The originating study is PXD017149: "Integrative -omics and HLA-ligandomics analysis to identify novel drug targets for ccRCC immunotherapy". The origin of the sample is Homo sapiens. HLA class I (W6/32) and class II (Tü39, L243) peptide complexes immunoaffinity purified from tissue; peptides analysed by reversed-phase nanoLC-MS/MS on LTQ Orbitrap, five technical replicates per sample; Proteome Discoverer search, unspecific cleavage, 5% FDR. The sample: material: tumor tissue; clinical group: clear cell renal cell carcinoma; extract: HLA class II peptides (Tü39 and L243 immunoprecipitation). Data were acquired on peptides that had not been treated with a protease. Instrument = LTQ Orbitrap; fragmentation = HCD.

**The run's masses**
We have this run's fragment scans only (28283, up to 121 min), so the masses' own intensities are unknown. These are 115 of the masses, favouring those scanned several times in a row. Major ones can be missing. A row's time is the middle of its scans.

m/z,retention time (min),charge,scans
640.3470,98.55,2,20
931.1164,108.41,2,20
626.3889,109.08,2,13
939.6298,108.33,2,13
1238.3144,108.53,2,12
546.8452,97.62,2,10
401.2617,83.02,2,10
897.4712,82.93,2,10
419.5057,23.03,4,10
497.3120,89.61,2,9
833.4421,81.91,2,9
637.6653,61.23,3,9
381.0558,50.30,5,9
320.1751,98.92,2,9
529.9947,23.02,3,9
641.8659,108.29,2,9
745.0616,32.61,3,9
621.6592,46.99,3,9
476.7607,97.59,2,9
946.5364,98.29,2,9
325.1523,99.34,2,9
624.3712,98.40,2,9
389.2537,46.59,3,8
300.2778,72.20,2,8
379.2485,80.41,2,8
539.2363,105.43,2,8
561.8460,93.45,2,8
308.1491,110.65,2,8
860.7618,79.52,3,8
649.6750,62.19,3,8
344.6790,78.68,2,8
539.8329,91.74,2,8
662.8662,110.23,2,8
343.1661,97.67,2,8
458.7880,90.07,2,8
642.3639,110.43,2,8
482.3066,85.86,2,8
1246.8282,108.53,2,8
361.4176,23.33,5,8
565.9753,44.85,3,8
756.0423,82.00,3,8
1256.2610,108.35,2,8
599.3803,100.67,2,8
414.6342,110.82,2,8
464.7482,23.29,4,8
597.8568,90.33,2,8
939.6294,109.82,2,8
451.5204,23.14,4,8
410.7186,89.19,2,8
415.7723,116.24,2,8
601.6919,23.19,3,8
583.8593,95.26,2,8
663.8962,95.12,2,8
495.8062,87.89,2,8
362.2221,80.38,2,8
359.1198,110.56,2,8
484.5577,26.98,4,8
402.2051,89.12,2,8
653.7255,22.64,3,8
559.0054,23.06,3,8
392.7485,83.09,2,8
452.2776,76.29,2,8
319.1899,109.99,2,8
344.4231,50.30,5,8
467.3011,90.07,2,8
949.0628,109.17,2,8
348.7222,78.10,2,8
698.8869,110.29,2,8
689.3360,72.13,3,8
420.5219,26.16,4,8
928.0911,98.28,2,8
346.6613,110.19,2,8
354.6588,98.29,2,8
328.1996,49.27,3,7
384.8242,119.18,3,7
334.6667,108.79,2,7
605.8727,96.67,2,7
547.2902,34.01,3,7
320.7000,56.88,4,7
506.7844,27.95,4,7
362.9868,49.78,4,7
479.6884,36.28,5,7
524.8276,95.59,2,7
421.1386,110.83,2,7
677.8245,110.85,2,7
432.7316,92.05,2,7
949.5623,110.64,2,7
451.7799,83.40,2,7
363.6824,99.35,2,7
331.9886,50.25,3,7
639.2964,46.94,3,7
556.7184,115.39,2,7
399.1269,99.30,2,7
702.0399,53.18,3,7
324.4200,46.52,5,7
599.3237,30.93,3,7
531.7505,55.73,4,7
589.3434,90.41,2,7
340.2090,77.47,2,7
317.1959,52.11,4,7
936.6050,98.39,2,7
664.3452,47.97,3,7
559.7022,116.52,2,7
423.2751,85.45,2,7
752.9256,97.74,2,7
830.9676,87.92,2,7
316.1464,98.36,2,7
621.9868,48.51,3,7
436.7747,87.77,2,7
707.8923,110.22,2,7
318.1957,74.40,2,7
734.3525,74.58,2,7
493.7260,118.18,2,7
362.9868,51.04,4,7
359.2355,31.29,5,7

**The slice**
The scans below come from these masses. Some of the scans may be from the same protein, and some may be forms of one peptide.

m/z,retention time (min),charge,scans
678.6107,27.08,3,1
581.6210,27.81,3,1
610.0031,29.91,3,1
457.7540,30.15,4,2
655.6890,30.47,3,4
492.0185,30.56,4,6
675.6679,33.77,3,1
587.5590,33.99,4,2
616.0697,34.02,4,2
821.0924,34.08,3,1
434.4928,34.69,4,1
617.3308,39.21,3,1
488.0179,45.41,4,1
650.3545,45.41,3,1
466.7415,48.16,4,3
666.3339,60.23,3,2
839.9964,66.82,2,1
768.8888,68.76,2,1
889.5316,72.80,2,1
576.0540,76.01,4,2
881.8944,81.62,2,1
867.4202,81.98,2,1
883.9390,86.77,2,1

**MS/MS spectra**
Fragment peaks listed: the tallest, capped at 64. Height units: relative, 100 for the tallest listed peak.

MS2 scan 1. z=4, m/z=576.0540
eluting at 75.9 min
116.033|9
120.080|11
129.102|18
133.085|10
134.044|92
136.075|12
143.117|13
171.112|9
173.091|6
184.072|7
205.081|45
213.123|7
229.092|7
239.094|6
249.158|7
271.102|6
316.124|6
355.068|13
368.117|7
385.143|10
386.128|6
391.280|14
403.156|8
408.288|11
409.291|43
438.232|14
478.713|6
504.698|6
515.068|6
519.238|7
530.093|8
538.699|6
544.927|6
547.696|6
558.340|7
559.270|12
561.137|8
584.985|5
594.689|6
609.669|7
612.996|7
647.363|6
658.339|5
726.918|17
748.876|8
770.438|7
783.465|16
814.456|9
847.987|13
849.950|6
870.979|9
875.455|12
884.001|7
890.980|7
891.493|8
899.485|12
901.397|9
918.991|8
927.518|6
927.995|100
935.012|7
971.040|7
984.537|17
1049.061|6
Peaks accounted for: 134.044 is y1, 205.081 is y2, 229.092 is b3, 316.124 is b4, 403.156 is b5, 901.397 is b10, 849.950 is b17^2, 899.485 is b18^2, 927.995 is b19^2, 984.537 is b20^2, 1049.061 is b21^2, 116.033 is y1-H2O, 385.143 is b5-H2O, 386.128 is b5-NH3, 918.991 is b19-H2O^2, 143.117 is int(GI-CO), 171.112 is int(GI)
Best match: GGNSSPSAKDIKKILDSVGIEAD [0.90]
Protein: Large ribosomal subunit protein P2 (RPLP2, P05387)

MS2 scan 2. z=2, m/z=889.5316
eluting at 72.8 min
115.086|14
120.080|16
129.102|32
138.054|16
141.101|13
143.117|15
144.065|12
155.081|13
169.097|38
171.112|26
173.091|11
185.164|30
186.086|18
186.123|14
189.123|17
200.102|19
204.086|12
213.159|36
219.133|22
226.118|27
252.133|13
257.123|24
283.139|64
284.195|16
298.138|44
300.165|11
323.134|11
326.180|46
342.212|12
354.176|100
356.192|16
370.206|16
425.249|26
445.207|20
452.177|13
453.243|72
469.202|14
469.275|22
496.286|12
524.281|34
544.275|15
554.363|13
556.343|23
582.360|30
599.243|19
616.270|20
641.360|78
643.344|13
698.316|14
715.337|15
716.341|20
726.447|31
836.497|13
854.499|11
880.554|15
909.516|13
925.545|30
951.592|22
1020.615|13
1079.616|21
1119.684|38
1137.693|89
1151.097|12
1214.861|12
Peaks accounted for: 189.123 is y2, 641.360 is y8, 213.159 is b2, 284.195 is b3, 469.275 is b5, 582.360 is b6, 880.554 is b9, 951.592 is b10, 1137.693 is b12, 171.112 is y2-H2O, 1020.615 is b11-H2O, 1119.684 is b12-H2O, 185.164 is a2, 554.363 is a6, 186.086 is int(AGG), 226.118 is int(PAG), 257.123 is int(AQG), 283.139 is int(PAGG), 354.176 is int(PAGGA), 356.192 is int(QGIG), 370.206 is int(IAQG), 453.243 is int(PAGGAV)
Best match: VIAQGIGKLASVPAGGAVAV [0.90]
Protein: Large ribosomal subunit protein P2 (RPLP2, P05387)

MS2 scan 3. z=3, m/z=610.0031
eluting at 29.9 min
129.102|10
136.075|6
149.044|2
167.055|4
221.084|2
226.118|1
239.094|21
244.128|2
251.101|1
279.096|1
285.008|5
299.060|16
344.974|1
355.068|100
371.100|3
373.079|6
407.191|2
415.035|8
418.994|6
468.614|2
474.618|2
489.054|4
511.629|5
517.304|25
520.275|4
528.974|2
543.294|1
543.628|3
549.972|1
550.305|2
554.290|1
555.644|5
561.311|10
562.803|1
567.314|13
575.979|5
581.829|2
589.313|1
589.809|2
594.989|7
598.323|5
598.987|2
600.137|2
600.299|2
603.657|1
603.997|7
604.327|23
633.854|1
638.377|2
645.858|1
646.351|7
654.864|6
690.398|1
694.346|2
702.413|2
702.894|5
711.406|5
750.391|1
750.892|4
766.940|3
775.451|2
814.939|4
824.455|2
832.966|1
Peaks accounted for: 562.803 is y9^2, 598.323 is y10^2, 654.864 is y11^2, 711.406 is y12^2, 775.451 is y13^2, 517.304 is y13^3, 832.966 is y14^2, 555.644 is y14^3, 279.096 is b2, 407.191 is b3, 520.275 is b4, 554.290 is y9-NH3^2, 589.313 is y10-H2O^2, 589.809 is y10-NH3^2, 645.858 is y11-H2O^2, 646.351 is y11-NH3^2, 702.894 is y12-NH3^2, 766.940 is y13-NH3^2, 824.455 is y14-NH3^2, 251.101 is a2, 603.997 is prec-H2O^3, 604.327 is prec-NH3^3, 136.075 is immonium Y
Best match: YDKILAHSRIRGRDQ [0.90]
Protein: Periostin (POSTN, Q15063)

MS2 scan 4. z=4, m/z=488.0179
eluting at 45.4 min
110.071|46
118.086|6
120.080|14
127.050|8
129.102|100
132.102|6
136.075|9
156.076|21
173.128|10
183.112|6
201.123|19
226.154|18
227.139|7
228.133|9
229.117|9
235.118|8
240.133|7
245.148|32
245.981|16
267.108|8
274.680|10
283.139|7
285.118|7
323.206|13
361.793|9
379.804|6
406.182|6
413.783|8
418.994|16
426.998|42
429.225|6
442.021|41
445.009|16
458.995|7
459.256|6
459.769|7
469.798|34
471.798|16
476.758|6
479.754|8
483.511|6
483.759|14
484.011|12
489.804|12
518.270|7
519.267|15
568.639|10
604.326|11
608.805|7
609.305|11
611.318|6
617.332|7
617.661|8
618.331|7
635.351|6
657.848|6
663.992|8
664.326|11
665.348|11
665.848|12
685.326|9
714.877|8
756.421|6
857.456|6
Peaks accounted for: 118.086 is y1, 635.351 is y5, 459.256 is y16^4, 857.456 is b8, 429.225 is b8^2, 657.848 is b12^2, 714.877 is b13^2, 568.639 is b15^3, 611.318 is b16^3, 228.133 is y2-H2O, 229.117 is y2-NH3, 618.331 is y5-NH3, 283.139 is b3-H2O, 476.758 is b9-H2O^2, 483.511 is prec-H2O^4, 483.759 is prec-NH3^4, 120.080 is immonium F, 484.011 is prec-NH3^4 M+1
Best match: DGKDRVVSLSEKNFKQV [0.90]
Protein: Calsequestrin-2 (CASQ2, O14958)

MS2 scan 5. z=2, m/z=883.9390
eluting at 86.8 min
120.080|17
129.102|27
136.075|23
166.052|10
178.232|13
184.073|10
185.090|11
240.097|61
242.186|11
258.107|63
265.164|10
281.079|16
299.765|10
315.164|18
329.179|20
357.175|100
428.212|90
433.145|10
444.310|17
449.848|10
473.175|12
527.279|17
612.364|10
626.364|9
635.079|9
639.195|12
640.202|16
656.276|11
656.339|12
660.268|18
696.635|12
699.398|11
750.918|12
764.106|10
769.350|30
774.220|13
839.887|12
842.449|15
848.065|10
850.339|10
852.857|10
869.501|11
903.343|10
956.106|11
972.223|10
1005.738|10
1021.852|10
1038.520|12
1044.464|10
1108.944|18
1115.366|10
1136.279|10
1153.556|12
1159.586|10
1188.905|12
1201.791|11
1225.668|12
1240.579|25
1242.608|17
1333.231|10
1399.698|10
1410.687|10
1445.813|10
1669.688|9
Peaks accounted for: 166.052 is y1, 281.079 is y2, 769.350 is y6, 1038.520 is y9, 1153.556 is y10, 1240.579 is y11, 1410.687 is y13, 258.107 is b3, 357.175 is b4, 428.212 is b5, 527.279 is b6, 1225.668 is b13, 240.097 is b3-H2O, 329.179 is a4, 242.186 is int(IK), 315.164 is int(SGVA), 120.080 is immonium F
Best match: [Acetyl]-ASGVAVSDGVIKVFNDM[Oxidation] [0.99]
Protein: Cofilin-1 (CFL1, P23528)

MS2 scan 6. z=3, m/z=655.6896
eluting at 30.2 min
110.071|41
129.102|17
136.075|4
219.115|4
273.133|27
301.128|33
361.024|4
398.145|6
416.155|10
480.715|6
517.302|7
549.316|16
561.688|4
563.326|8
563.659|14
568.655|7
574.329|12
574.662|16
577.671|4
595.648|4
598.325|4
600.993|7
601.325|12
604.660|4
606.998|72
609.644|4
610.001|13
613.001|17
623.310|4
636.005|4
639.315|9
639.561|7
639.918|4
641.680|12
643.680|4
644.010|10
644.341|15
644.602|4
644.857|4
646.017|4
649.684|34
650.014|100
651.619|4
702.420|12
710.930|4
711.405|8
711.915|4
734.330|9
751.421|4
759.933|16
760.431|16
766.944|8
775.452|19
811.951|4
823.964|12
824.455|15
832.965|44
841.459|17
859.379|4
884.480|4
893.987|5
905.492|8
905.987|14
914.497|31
Against scan 3, the neutral mass is about 137.06 Da heavier. The peaks in common include that scan's y10^2, y12^2, y13^2, y13^3 and y14^2. Shifted by that mass: scan 3's b2 to 416.155 (b3 here).
Peaks accounted for: 598.325 is y10^2, 711.405 is y12^2, 775.452 is y13^2, 517.302 is y13^3, 832.965 is y14^2, 914.497 is y15^2, 610.001 is y15^3, 301.128 is b2, 416.155 is b3, 841.459 is b7, 766.944 is y13-NH3^2, 823.964 is y14-H2O^2, 824.455 is y14-NH3^2, 905.492 is y15-H2O^2, 905.987 is y15-NH3^2, 398.145 is b3-H2O, 273.133 is a2, 649.684 is prec-H2O^3, 650.014 is prec-NH3^3, 110.071 is immonium H, 136.075 is immonium Y
Best match: HYDKILAHSRIRGRDQ [0.90]
Protein: Periostin (POSTN, Q15063)

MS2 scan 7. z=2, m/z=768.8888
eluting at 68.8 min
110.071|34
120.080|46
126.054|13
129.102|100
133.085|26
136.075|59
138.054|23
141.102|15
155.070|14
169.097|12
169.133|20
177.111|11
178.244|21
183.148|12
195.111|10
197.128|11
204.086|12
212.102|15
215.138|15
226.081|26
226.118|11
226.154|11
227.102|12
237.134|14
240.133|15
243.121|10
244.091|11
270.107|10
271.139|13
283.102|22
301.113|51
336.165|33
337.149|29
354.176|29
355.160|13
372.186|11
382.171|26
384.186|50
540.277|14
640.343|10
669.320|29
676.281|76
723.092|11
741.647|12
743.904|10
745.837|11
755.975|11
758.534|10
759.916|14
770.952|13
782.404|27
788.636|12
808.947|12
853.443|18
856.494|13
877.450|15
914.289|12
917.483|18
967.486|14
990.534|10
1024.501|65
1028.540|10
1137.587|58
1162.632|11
Peaks accounted for: 384.186 is y3, 540.277 is y5, 669.320 is y6, 782.404 is y7, 853.443 is y8, 967.486 is y9, 1024.501 is y10, 1137.587 is y11, 244.091 is b2, 301.113 is b3, 226.081 is b2-H2O, 283.102 is b3-H2O, 382.171 is b4-H2O, 271.139 is int(NGV), 110.071 is immonium H
Best match: ENGVLGNALEGVHVE [0.99]
Protein: Nuclear autoantigenic sperm protein (NASP, P49321)

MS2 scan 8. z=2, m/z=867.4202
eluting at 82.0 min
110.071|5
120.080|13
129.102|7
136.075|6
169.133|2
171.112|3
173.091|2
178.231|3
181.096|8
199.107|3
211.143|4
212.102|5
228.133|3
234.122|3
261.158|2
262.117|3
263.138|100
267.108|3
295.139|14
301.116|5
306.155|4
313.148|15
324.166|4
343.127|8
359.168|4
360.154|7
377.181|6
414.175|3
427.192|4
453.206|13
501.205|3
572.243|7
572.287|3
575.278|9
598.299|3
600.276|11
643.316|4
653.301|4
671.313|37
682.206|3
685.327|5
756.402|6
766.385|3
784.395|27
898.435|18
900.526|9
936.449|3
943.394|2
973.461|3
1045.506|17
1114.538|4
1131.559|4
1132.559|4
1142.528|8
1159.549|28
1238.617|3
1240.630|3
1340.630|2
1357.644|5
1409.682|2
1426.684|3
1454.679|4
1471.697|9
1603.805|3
Peaks accounted for: 263.138 is y2, 377.181 is y3, 575.278 is y5, 324.166 is b3, 453.206 is b4, 600.276 is b5, 671.313 is b6, 784.395 is b7, 898.435 is b8, 1045.506 is b9, 1159.549 is b10, 1357.644 is b12, 1471.697 is b13, 359.168 is y3-H2O, 360.154 is y3-NH3, 306.155 is b3-H2O, 653.301 is b6-H2O, 766.385 is b7-H2O, 1142.528 is b10-NH3, 1340.630 is b12-NH3, 643.316 is a6, 756.402 is a7, 1131.559 is a10, 171.112 is int(PT-CO), 181.096 is int(PT-H2O), 199.107 is int(PT), 212.102 is int(NP), 228.133 is int(IN), 234.122 is int(NF-CO), 262.117 is int(NF), 267.108 is int(HE), 295.139 is int(NPT-H2O), 313.148 is int(NPT), 414.175 is int(HEF), 427.192 is int(NPTN), 501.205 is int(SHEF), 110.071 is immonium H, 120.080 is immonium F, 1132.559 is a10 M+1
Best match: VSHEFAINFNPTNPF [0.99]
Protein: Copine-2 (CPNE2, Q96FN4)

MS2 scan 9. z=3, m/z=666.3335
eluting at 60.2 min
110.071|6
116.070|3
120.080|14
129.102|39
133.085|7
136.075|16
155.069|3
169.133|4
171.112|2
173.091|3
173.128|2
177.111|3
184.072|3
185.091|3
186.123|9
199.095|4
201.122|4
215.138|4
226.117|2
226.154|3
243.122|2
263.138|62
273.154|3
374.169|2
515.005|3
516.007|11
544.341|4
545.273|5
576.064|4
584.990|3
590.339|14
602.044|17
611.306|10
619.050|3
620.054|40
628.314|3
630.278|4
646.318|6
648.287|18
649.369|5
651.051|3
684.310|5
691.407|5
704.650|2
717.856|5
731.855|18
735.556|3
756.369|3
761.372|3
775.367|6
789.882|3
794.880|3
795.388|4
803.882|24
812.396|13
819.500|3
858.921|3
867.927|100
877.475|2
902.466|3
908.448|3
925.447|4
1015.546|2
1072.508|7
Peaks accounted for: 263.138 is y2, 908.448 is y8, 628.314 is b5, 756.369 is b6, 545.273 is b9^2, 731.855 is b12^2, 775.367 is b13^2, 803.882 is b14^2, 867.927 is b15^2, 646.318 is y6-H2O, 925.447 is b8-NH3, 1072.508 is b9-NH3, 794.880 is b14-H2O^2, 858.921 is b15-H2O^2, 186.123 is int(GK), 226.154 is int(KP), 273.154 is int(SGK), 374.169 is int(PFE), 120.080 is immonium F, 795.388 is b14-H2O^2 M+1
Best match: GREERQSVFPFESGKPF [0.90]
Protein: Galectin-3 (LGALS3, P17931)

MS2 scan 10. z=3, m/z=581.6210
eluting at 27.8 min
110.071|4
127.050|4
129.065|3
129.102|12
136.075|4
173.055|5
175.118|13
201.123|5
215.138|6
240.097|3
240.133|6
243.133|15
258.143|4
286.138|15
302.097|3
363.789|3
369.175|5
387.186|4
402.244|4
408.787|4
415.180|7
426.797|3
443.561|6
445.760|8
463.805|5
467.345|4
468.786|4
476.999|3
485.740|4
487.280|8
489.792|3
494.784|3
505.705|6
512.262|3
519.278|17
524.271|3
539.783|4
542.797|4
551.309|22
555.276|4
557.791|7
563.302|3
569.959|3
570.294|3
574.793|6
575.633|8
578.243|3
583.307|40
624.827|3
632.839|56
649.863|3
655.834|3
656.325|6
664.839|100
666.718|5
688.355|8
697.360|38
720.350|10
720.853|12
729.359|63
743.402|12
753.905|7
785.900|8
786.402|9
Peaks accounted for: 175.118 is y1, 402.244 is y7^2, 445.760 is y8^2, 519.278 is y9^2, 583.307 is y10^2, 664.839 is y11^2, 729.359 is y12^2, 785.900 is y13^2, 524.271 is y13^3, 173.055 is b2, 286.138 is b3, 415.180 is b4, 578.243 is b5, 487.280 is y9-CH4SO^2, 551.309 is y10-CH4SO^2, 574.793 is y10-NH3^2, 632.839 is y11-CH4SO^2, 655.834 is y11-H2O^2, 656.325 is y11-NH3^2, 697.360 is y12-CH4SO^2, 720.350 is y12-H2O^2, 753.905 is y13-CH4SO^2, 258.143 is a3, 387.186 is a4, 215.138 is int(LE-CO), 243.133 is int(LE), 136.075 is immonium Y, 720.853 is y12-H2O^2 M+1, 786.402 is y13^2 M+1
Best match: GDLEYQM[Oxidation]STTARAKR [0.99]
Protein: Junction plakoglobin (JUP, P14923)

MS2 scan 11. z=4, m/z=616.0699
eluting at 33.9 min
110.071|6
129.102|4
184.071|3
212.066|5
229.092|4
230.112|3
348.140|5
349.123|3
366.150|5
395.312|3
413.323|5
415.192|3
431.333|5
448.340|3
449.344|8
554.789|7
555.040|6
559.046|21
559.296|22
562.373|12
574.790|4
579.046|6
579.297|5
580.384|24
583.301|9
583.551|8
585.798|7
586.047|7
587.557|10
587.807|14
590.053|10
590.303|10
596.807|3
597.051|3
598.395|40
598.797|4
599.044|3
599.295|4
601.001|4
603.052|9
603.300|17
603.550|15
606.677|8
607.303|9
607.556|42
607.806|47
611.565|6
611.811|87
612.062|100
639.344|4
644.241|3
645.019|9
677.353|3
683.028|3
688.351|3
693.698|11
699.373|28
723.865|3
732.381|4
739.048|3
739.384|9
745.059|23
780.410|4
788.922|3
Peaks accounted for: 230.112 is y2, 415.192 is y4, 732.381 is y13^2, 788.922 is y14^2, 606.677 is y16^3, 645.019 is y17^3, 699.373 is y18^3, 745.059 is y19^3, 559.046 is y19^4, 587.557 is y20^4, 229.092 is b2, 366.150 is b3, 644.241 is b5, 683.028 is b17^3, 688.351 is y12-NH3^2, 723.865 is y13-NH3^2, 780.410 is y14-NH3^2, 212.066 is b2-NH3, 348.140 is b3-H2O, 349.123 is b3-NH3, 611.565 is prec-H2O^4, 611.811 is prec-NH3^4, 110.071 is immonium H, 559.296 is y19^4 M+1, 587.807 is y20^4 M+1, 612.062 is prec-NH3^4 M+1
Best match: NNHYDKILAHSRIRGRDQGPN [0.90]
Protein: Periostin (POSTN, Q15063)

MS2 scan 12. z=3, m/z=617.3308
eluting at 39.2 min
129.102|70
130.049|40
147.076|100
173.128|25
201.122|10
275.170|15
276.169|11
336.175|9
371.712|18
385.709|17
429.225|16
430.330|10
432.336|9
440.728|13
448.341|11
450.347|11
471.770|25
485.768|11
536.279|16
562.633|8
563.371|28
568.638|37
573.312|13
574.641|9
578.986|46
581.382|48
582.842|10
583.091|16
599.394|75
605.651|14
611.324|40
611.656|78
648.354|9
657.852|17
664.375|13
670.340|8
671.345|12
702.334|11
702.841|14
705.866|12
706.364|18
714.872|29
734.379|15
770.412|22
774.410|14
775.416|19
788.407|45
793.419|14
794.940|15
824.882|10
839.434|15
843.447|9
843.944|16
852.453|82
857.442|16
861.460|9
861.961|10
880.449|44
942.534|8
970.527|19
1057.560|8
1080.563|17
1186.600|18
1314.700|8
Compared with scan 4, this peptide measures about 99.07 Da lighter. Recurring here: that scan's b8, b8^2, b12^2 and b13^2. Moved by the same mass: that scan's y5 to 536.279 (y4 here).
Peaks accounted for: 147.076 is y1, 275.170 is y2, 536.279 is y4, 664.375 is y5, 793.419 is y6, 880.449 is y7, 440.728 is y7^2, 1080.563 is y9, 775.416 is y13^2, 578.986 is y15^3, 671.345 is b6, 336.175 is b6^2, 770.412 is b7, 385.709 is b7^2, 857.442 is b8, 429.225 is b8^2, 970.527 is b9, 485.768 is b9^2, 1057.560 is b10, 1186.600 is b11, 1314.700 is b12, 657.852 is b12^2, 714.872 is b13^2, 788.407 is b14^2, 852.453 is b15^2, 130.049 is y1-NH3, 839.434 is b8-H2O, 705.866 is b13-H2O^2, 706.364 is b13-NH3^2, 843.447 is b15-H2O^2, 843.944 is b15-NH3^2, 942.534 is a9, 611.324 is prec-H2O^3, 611.656 is prec-NH3^3, 173.128 is int(SL-CO), 201.122 is int(SL), 276.169 is int(FK)
Best match: DGKDRVVSLSEKNFKQ [0.99]
Protein: Calsequestrin-2 (CASQ2, O14958)

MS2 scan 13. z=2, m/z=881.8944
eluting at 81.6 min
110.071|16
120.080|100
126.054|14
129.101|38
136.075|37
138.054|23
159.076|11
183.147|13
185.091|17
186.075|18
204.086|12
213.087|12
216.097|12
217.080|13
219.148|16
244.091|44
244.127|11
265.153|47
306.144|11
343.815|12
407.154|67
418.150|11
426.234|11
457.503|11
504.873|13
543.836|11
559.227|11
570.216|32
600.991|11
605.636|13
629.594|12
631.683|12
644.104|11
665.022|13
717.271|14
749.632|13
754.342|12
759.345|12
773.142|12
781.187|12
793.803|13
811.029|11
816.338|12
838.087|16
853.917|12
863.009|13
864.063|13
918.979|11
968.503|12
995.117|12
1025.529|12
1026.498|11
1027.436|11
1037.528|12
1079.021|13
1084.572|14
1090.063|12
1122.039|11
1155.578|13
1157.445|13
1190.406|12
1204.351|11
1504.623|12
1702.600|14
Peaks accounted for: 265.153 is y2, 244.091 is b2, 407.154 is b3, 570.216 is b4, 754.342 is b6, 1027.436 is b9, 216.097 is a2, 120.080 is immonium F, 136.075 is immonium Y
Best match: NEYYIADASEDQVFV [0.90]
Protein: Sortilin-related receptor (SORL1, Q92673)

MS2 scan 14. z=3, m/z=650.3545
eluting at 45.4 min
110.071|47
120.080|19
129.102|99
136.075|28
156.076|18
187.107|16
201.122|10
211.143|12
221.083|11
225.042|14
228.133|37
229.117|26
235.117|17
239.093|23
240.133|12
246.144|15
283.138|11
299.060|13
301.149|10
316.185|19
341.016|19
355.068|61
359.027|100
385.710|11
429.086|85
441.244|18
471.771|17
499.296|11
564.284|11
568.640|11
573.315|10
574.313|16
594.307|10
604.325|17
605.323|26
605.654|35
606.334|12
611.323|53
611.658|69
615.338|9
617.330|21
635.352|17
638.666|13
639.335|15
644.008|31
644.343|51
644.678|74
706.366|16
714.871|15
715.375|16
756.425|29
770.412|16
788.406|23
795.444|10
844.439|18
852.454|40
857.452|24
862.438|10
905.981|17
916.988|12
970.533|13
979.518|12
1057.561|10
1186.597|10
Same neutral mass as scan 4, at another charge and at about the same time. The peaks in common include that scan's b8, b13^2 and y5.
Peaks accounted for: 246.144 is y2, 635.352 is y5, 979.518 is y8, 301.149 is b3, 770.412 is b7, 385.710 is b7^2, 857.452 is b8, 970.533 is b9, 1057.561 is b10, 1186.597 is b11, 714.871 is b13^2, 788.406 is b14^2, 852.454 is b15^2, 228.133 is y2-H2O, 229.117 is y2-NH3, 283.138 is b3-H2O, 706.366 is b13-NH3^2, 644.343 is prec-H2O^3, 644.678 is prec-NH3^3, 499.296 is int(KDRV), 120.080 is immonium F, 715.375 is b13^2 M+1
Best match: DGKDRVVSLSEKNFKQV [0.99]
Protein: Calsequestrin-2 (CASQ2, O14958)

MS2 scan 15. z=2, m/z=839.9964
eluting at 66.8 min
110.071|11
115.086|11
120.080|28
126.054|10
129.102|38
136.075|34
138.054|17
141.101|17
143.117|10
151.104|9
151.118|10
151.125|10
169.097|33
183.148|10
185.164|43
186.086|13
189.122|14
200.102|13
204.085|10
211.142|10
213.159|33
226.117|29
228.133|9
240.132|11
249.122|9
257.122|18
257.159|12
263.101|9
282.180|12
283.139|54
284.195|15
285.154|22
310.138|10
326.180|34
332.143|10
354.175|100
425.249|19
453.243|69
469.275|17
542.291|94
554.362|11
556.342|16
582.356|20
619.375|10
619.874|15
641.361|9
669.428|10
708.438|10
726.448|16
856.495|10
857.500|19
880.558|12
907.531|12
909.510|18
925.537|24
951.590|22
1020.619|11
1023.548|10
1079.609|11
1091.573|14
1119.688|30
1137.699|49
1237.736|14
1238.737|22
Against scan 2, this peptide measures about 99.07 Da lighter. Shared peaks include scan 2's b2, b3, b5, b6, b9, b10 and b12. Moved by the same mass: scan 2's y8 to 542.291 (y7 here).
Peaks accounted for: 189.122 is y2, 542.291 is y7, 641.361 is y8, 213.159 is b2, 284.195 is b3, 469.275 is b5, 582.356 is b6, 880.558 is b9, 951.590 is b10, 1137.699 is b12, 1079.609 is y13-H2O, 1020.619 is b11-H2O, 1119.688 is b12-H2O, 185.164 is a2, 554.362 is a6, 186.086 is int(AGG), 226.117 is int(PAG), 228.133 is int(GIG), 257.122 is int(AQG), 283.139 is int(PAGG), 285.154 is int(GGAV), 354.175 is int(PAGGA), 453.243 is int(PAGGAV)
Best match: VIAQGIGKLASVPAGGAVA [0.99]
Protein: Large ribosomal subunit protein P2 (RPLP2, P05387)

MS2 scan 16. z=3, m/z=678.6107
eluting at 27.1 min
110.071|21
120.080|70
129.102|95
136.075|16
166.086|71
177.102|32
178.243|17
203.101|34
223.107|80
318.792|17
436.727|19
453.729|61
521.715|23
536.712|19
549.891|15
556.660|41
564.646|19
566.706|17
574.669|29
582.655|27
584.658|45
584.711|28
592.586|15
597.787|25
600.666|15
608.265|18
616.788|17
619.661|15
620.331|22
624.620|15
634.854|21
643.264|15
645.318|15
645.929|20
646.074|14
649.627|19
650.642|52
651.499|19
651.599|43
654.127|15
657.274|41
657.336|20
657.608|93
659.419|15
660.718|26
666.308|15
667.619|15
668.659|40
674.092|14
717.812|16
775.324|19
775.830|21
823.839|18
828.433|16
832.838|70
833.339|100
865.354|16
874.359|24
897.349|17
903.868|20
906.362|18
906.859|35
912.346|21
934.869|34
Peaks accounted for: 166.086 is y1, 223.107 is y2, 616.788 is b10^2, 717.812 is b12^2, 775.324 is b13^2, 832.838 is b14^2, 906.362 is b15^2, 934.869 is b16^2, 608.265 is b10-NH3^2, 823.839 is b14-H2O^2, 897.349 is b15-H2O^2, 657.274 is prec-CH4SO^3, 120.080 is immonium F, 657.608 is prec-CH4SO^3 M+1, 775.830 is b13^2 M+1, 833.339 is b14^2 M+1, 906.859 is b15^2 M+1
Best match: KDEKKEESEESDDDM[Oxidation]GF [0.90]
Protein: Large ribosomal subunit protein P2 (RPLP2, P05387)

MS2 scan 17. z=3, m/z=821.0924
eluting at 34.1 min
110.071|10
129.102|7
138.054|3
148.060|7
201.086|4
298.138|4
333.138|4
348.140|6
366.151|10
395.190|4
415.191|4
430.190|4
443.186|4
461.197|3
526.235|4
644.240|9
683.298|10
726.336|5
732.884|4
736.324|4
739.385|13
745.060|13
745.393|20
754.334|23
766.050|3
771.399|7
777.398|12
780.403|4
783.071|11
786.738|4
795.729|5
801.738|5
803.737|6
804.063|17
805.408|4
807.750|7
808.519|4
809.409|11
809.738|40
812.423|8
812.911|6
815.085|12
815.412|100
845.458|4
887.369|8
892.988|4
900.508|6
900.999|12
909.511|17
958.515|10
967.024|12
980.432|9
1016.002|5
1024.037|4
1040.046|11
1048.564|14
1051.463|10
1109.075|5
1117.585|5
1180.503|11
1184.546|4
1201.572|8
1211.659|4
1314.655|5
Same neutral mass as scan 11, at another charge and at about the same time. Recurring here: scan 11's b3, b5, y4 and y19^3.
Peaks accounted for: 415.191 is y4, 845.458 is y15^2, 909.511 is y16^2, 967.024 is y17^2, 1048.564 is y18^2, 745.060 is y19^3, 783.071 is y20^3, 366.151 is b3, 644.240 is b5, 1024.037 is b17^2, 780.403 is y14-NH3^2, 900.508 is y16-H2O^2, 900.999 is y16-NH3^2, 958.515 is y17-NH3^2, 1040.046 is y18-NH3^2, 348.140 is b3-H2O, 815.085 is prec-H2O^3, 815.412 is prec-NH3^3, 110.071 is immonium H, 745.393 is y19^3 M+1
Best match: NNHYDKILAHSRIRGRDQGPN [0.90]
Protein: Periostin (POSTN, Q15063)
Probably mixed in: PPAENSSAPEAEQGGAE, 2+, precursor 820.86. Ions: 148.060 is y1, 333.138 is y4, 395.190 is b4, 461.197 is y5, 683.298 is b7, 754.334 is b8, 887.369 is y9, 980.432 is b10, 1051.463 is b11, 1180.503 is b12

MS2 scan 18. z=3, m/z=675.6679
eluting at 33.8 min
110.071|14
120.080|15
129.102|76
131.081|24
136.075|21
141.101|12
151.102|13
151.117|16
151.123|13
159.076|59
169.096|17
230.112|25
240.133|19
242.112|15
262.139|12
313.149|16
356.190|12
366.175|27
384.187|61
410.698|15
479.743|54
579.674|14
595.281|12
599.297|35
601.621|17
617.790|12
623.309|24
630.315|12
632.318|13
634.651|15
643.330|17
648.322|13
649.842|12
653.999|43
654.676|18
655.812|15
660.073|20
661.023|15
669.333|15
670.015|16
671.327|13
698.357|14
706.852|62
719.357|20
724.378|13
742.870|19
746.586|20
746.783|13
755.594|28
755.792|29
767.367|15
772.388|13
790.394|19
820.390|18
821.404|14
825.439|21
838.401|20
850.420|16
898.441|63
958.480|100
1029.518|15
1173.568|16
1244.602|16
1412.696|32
Peaks accounted for: 262.139 is y2, 648.322 is y5, 719.357 is y6, 790.394 is y7, 958.480 is y9, 479.743 is y9^2, 1029.518 is y10, 1173.568 is y12, 1244.602 is y13, 1412.696 is y15, 706.852 is y15^2, 821.404 is y18^2, 898.441 is y20^2, 599.297 is y20^3, 159.076 is b2, 230.112 is b3, 384.187 is b5, 772.388 is y7-H2O, 366.175 is b5-H2O, 595.281 is b8-H2O, 131.081 is a2, 356.190 is a5, 141.101 is int(AP-CO), 169.096 is int(AP), 240.133 is int(AAP), 242.112 is int(PGS), 313.149 is int(APGS)
Best match: SAAPGSAAPAAGSAPAAAEEKKD [0.99]
Protein: Large ribosomal subunit protein P2 (RPLP2, P05387)

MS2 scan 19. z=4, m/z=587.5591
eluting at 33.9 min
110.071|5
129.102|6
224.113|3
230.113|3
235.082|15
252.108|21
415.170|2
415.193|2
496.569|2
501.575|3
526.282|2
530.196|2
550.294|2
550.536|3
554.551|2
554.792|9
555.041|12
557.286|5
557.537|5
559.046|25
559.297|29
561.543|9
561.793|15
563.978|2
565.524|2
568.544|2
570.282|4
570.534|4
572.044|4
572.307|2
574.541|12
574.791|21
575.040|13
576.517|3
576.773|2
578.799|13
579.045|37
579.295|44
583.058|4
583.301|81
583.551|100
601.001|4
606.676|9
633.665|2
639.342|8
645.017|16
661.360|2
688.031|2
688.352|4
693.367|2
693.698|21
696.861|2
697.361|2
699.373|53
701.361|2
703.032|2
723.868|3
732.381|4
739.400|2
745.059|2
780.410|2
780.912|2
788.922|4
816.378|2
Against scan 11, the neutral mass is about 114.04 Da lighter. Shared peaks include scan 11's y2, y4, y13^2, y14^2, y18^3, y19^3 and y19^4. Moved by the same mass, divided by the ion's charge: scan 11's b3 to 252.108 (b2 here), b5 to 530.196 (b4 here), b17^3 to 645.017 (b16^3 here).
Peaks accounted for: 230.113 is y2, 415.193 is y4, 696.861 is y12^2, 732.381 is y13^2, 788.922 is y14^2, 526.282 is y14^3, 563.978 is y15^3, 699.373 is y18^3, 745.059 is y19^3, 559.046 is y19^4, 252.108 is b2, 415.170 is b3, 530.196 is b4, 645.017 is b16^3, 688.352 is y12-NH3^2, 723.868 is y13-NH3^2, 780.410 is y14-NH3^2, 235.082 is b2-NH3, 224.113 is a2, 583.058 is prec-H2O^4, 583.301 is prec-NH3^4, 110.071 is immonium H, 559.297 is y19^4 M+1, 583.551 is prec-NH3^4 M+1, 697.361 is y12^2 M+1, 780.912 is y14-NH3^2 M+1
Best match: NHYDKILAHSRIRGRDQGPN [0.99]
Protein: Periostin (POSTN, Q15063)

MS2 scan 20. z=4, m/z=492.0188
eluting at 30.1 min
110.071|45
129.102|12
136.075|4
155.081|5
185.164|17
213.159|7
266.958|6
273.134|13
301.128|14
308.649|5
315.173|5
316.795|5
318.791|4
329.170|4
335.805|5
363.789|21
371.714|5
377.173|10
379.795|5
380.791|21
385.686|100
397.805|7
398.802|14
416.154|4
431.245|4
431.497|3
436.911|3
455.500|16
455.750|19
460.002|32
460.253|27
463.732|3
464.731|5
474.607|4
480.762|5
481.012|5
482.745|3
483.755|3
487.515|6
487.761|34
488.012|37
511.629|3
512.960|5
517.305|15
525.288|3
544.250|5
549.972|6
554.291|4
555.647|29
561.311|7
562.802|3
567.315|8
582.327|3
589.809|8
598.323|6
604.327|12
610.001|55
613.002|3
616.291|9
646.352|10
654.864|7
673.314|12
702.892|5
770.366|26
The same neutral mass as scan 6, at another charge and at about the same time. Recurring here: scan 6's b2, b3, y10^2, y13^3 and y15^3.
Peaks accounted for: 562.802 is y9^2, 598.323 is y10^2, 654.864 is y11^2, 436.911 is y11^3, 474.607 is y12^3, 517.305 is y13^3, 555.647 is y14^3, 610.001 is y15^3, 301.128 is b2, 416.154 is b3, 544.250 is b4, 329.170 is b5^2, 554.291 is y9-NH3^2, 589.809 is y10-NH3^2, 646.352 is y11-NH3^2, 702.892 is y12-NH3^2, 273.134 is a2, 487.515 is prec-H2O^4, 487.761 is prec-NH3^4, 110.071 is immonium H, 136.075 is immonium Y, 488.012 is prec-NH3^4 M+1
Best match: HYDKILAHSRIRGRDQ [0.90]
Protein: Periostin (POSTN, Q15063)

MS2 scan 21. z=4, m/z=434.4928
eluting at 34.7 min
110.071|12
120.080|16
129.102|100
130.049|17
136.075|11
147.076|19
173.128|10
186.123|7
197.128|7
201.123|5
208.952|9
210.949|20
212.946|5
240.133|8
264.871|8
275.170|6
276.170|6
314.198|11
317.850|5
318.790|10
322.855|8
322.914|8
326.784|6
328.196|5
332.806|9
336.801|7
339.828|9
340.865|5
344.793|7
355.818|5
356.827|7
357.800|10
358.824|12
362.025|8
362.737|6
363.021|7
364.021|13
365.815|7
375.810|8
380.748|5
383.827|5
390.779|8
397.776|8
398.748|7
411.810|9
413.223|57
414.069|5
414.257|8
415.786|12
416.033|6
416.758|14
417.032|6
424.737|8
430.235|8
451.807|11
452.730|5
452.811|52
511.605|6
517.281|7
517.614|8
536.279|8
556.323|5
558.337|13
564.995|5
Compared with scan 12, the neutral mass is about 115.03 Da lighter. The peaks in common include scan 12's y1, y2 and y4. Moved by the same mass, divided by the ion's charge: that scan's b6 to 556.323 (b5 here), b7^2 to 328.196 (b6^2 here).
Peaks accounted for: 147.076 is y1, 275.170 is y2, 536.279 is y4, 517.281 is y13^3, 186.123 is b2, 556.323 is b5, 328.196 is b6^2, 130.049 is y1-NH3, 430.235 is prec-NH3^4, 120.080 is immonium F, 517.614 is y13^3 M+1
Best match: GKDRVVSLSEKNFKQ [0.90]
Protein: Calsequestrin-2 (CASQ2, O14958)

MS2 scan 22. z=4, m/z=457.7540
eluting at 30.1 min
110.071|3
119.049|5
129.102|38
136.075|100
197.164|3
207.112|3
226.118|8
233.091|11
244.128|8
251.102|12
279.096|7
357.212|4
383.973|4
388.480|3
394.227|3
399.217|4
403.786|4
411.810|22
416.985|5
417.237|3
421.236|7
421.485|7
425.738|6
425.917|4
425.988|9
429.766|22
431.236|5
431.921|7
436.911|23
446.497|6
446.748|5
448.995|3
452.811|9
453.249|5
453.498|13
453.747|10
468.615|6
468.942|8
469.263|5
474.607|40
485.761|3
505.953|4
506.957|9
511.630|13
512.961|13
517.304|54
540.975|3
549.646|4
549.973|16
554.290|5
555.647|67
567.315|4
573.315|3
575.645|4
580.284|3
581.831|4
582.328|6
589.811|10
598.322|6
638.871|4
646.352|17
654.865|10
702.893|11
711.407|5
Same neutral mass as scan 3, at another charge and at about the same time. Shared peaks include scan 3's b2, y10^2, y11^2, y12^2, y13^3 and y14^3.
Peaks accounted for: 598.322 is y10^2, 399.217 is y10^3, 654.865 is y11^2, 436.911 is y11^3, 711.407 is y12^2, 474.607 is y12^3, 517.304 is y13^3, 555.647 is y14^3, 416.985 is y14^4, 279.096 is b2, 485.761 is y8-NH3^2, 554.290 is y9-NH3^2, 589.811 is y10-NH3^2, 646.352 is y11-NH3^2, 702.893 is y12-NH3^2, 251.102 is a2, 453.249 is prec-H2O^4, 453.498 is prec-NH3^4, 244.128 is int(DK), 357.212 is int(DKI), 110.071 is immonium H, 136.075 is immonium Y, 417.237 is y14^4 M+1, 453.747 is prec-NH3^4 M+1
Best match: YDKILAHSRIRGRDQ [0.90]
Protein: Periostin (POSTN, Q15063)

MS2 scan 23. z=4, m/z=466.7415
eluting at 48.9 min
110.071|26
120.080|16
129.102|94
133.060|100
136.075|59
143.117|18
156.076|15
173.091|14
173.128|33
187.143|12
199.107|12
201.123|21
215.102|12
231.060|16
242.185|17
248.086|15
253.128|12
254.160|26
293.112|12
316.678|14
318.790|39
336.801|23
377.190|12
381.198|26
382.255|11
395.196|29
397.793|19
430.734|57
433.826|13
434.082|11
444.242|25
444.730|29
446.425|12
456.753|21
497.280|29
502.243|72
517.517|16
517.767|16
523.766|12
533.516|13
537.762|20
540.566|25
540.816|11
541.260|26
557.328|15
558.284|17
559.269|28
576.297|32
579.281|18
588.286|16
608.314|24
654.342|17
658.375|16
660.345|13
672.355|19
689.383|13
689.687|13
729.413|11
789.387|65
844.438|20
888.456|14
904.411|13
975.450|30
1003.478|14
Peaks accounted for: 576.297 is y5, 689.383 is y6, 789.387 is b8, 395.196 is b8^2, 904.411 is b9, 588.286 is b12^2, 201.123 is y2-H2O, 444.242 is y4-H2O, 558.284 is y5-H2O, 559.269 is y5-NH3, 672.355 is y6-NH3, 579.281 is b12-H2O^2, 110.071 is immonium H
Best match: HGTAPPDLDLSAINDKSI [0.60] / other [0.40]
Protein: HAUS augmin-like complex subunit 8 (HAUS8, Q9BT25), if the peptide is right

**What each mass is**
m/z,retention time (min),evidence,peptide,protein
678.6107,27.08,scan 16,KDEKKEESEESDDDM[Oxidation]GF,RPLP2
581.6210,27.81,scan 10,GDLEYQM[Oxidation]STTARAKR,JUP
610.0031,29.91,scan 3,YDKILAHSRIRGRDQ,POSTN
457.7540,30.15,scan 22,YDKILAHSRIRGRDQ,POSTN
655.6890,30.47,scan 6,HYDKILAHSRIRGRDQ,POSTN
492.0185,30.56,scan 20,HYDKILAHSRIRGRDQ,POSTN
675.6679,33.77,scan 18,SAAPGSAAPAAGSAPAAAEEKKD,RPLP2
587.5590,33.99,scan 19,NHYDKILAHSRIRGRDQGPN,POSTN
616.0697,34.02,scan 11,NNHYDKILAHSRIRGRDQGPN,POSTN
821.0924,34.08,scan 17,NNHYDKILAHSRIRGRDQGPN,POSTN
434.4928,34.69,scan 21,GKDRVVSLSEKNFKQ,CASQ2
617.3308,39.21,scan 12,DGKDRVVSLSEKNFKQ,CASQ2
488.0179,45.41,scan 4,DGKDRVVSLSEKNFKQV,CASQ2
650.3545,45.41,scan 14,DGKDRVVSLSEKNFKQV,CASQ2
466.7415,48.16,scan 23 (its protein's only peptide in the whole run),HGTAPPDLDLSAINDKSI (uncertain),"HAUS8, if the peptide is right (rests on one peptide)"
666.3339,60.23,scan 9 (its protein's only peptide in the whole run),GREERQSVFPFESGKPF,LGALS3 (rests on one peptide)
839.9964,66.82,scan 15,VIAQGIGKLASVPAGGAVA,RPLP2
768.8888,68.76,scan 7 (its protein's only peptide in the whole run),ENGVLGNALEGVHVE,NASP (rests on one peptide)
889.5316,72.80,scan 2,VIAQGIGKLASVPAGGAVAV,RPLP2
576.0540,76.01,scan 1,GGNSSPSAKDIKKILDSVGIEAD,RPLP2
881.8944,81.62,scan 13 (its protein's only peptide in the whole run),NEYYIADASEDQVFV,SORL1 (rests on one peptide)
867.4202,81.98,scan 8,VSHEFAINFNPTNPF,CPNE2
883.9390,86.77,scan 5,[Acetyl]-ASGVAVSDGVIKVFNDM[Oxidation],CFL1

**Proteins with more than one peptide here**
- Scans 1, 2, 15, 16 and 18: 5 peptides of Large ribosomal subunit protein P2 (RPLP2, P05387). These scans cover residues 13-35 and 54-111 of its 115 residues.
- Scans 3, 6, 11, 17, 19, 20 and 22: 4 peptides of Periostin (POSTN, Q15063). These scans cover residues 22-42 of its 836 residues.
- Scans 4, 12, 14 and 21: 3 peptides of Calsequestrin-2 (CASQ2, O14958). These scans cover residues 29-45 of its 399 residues.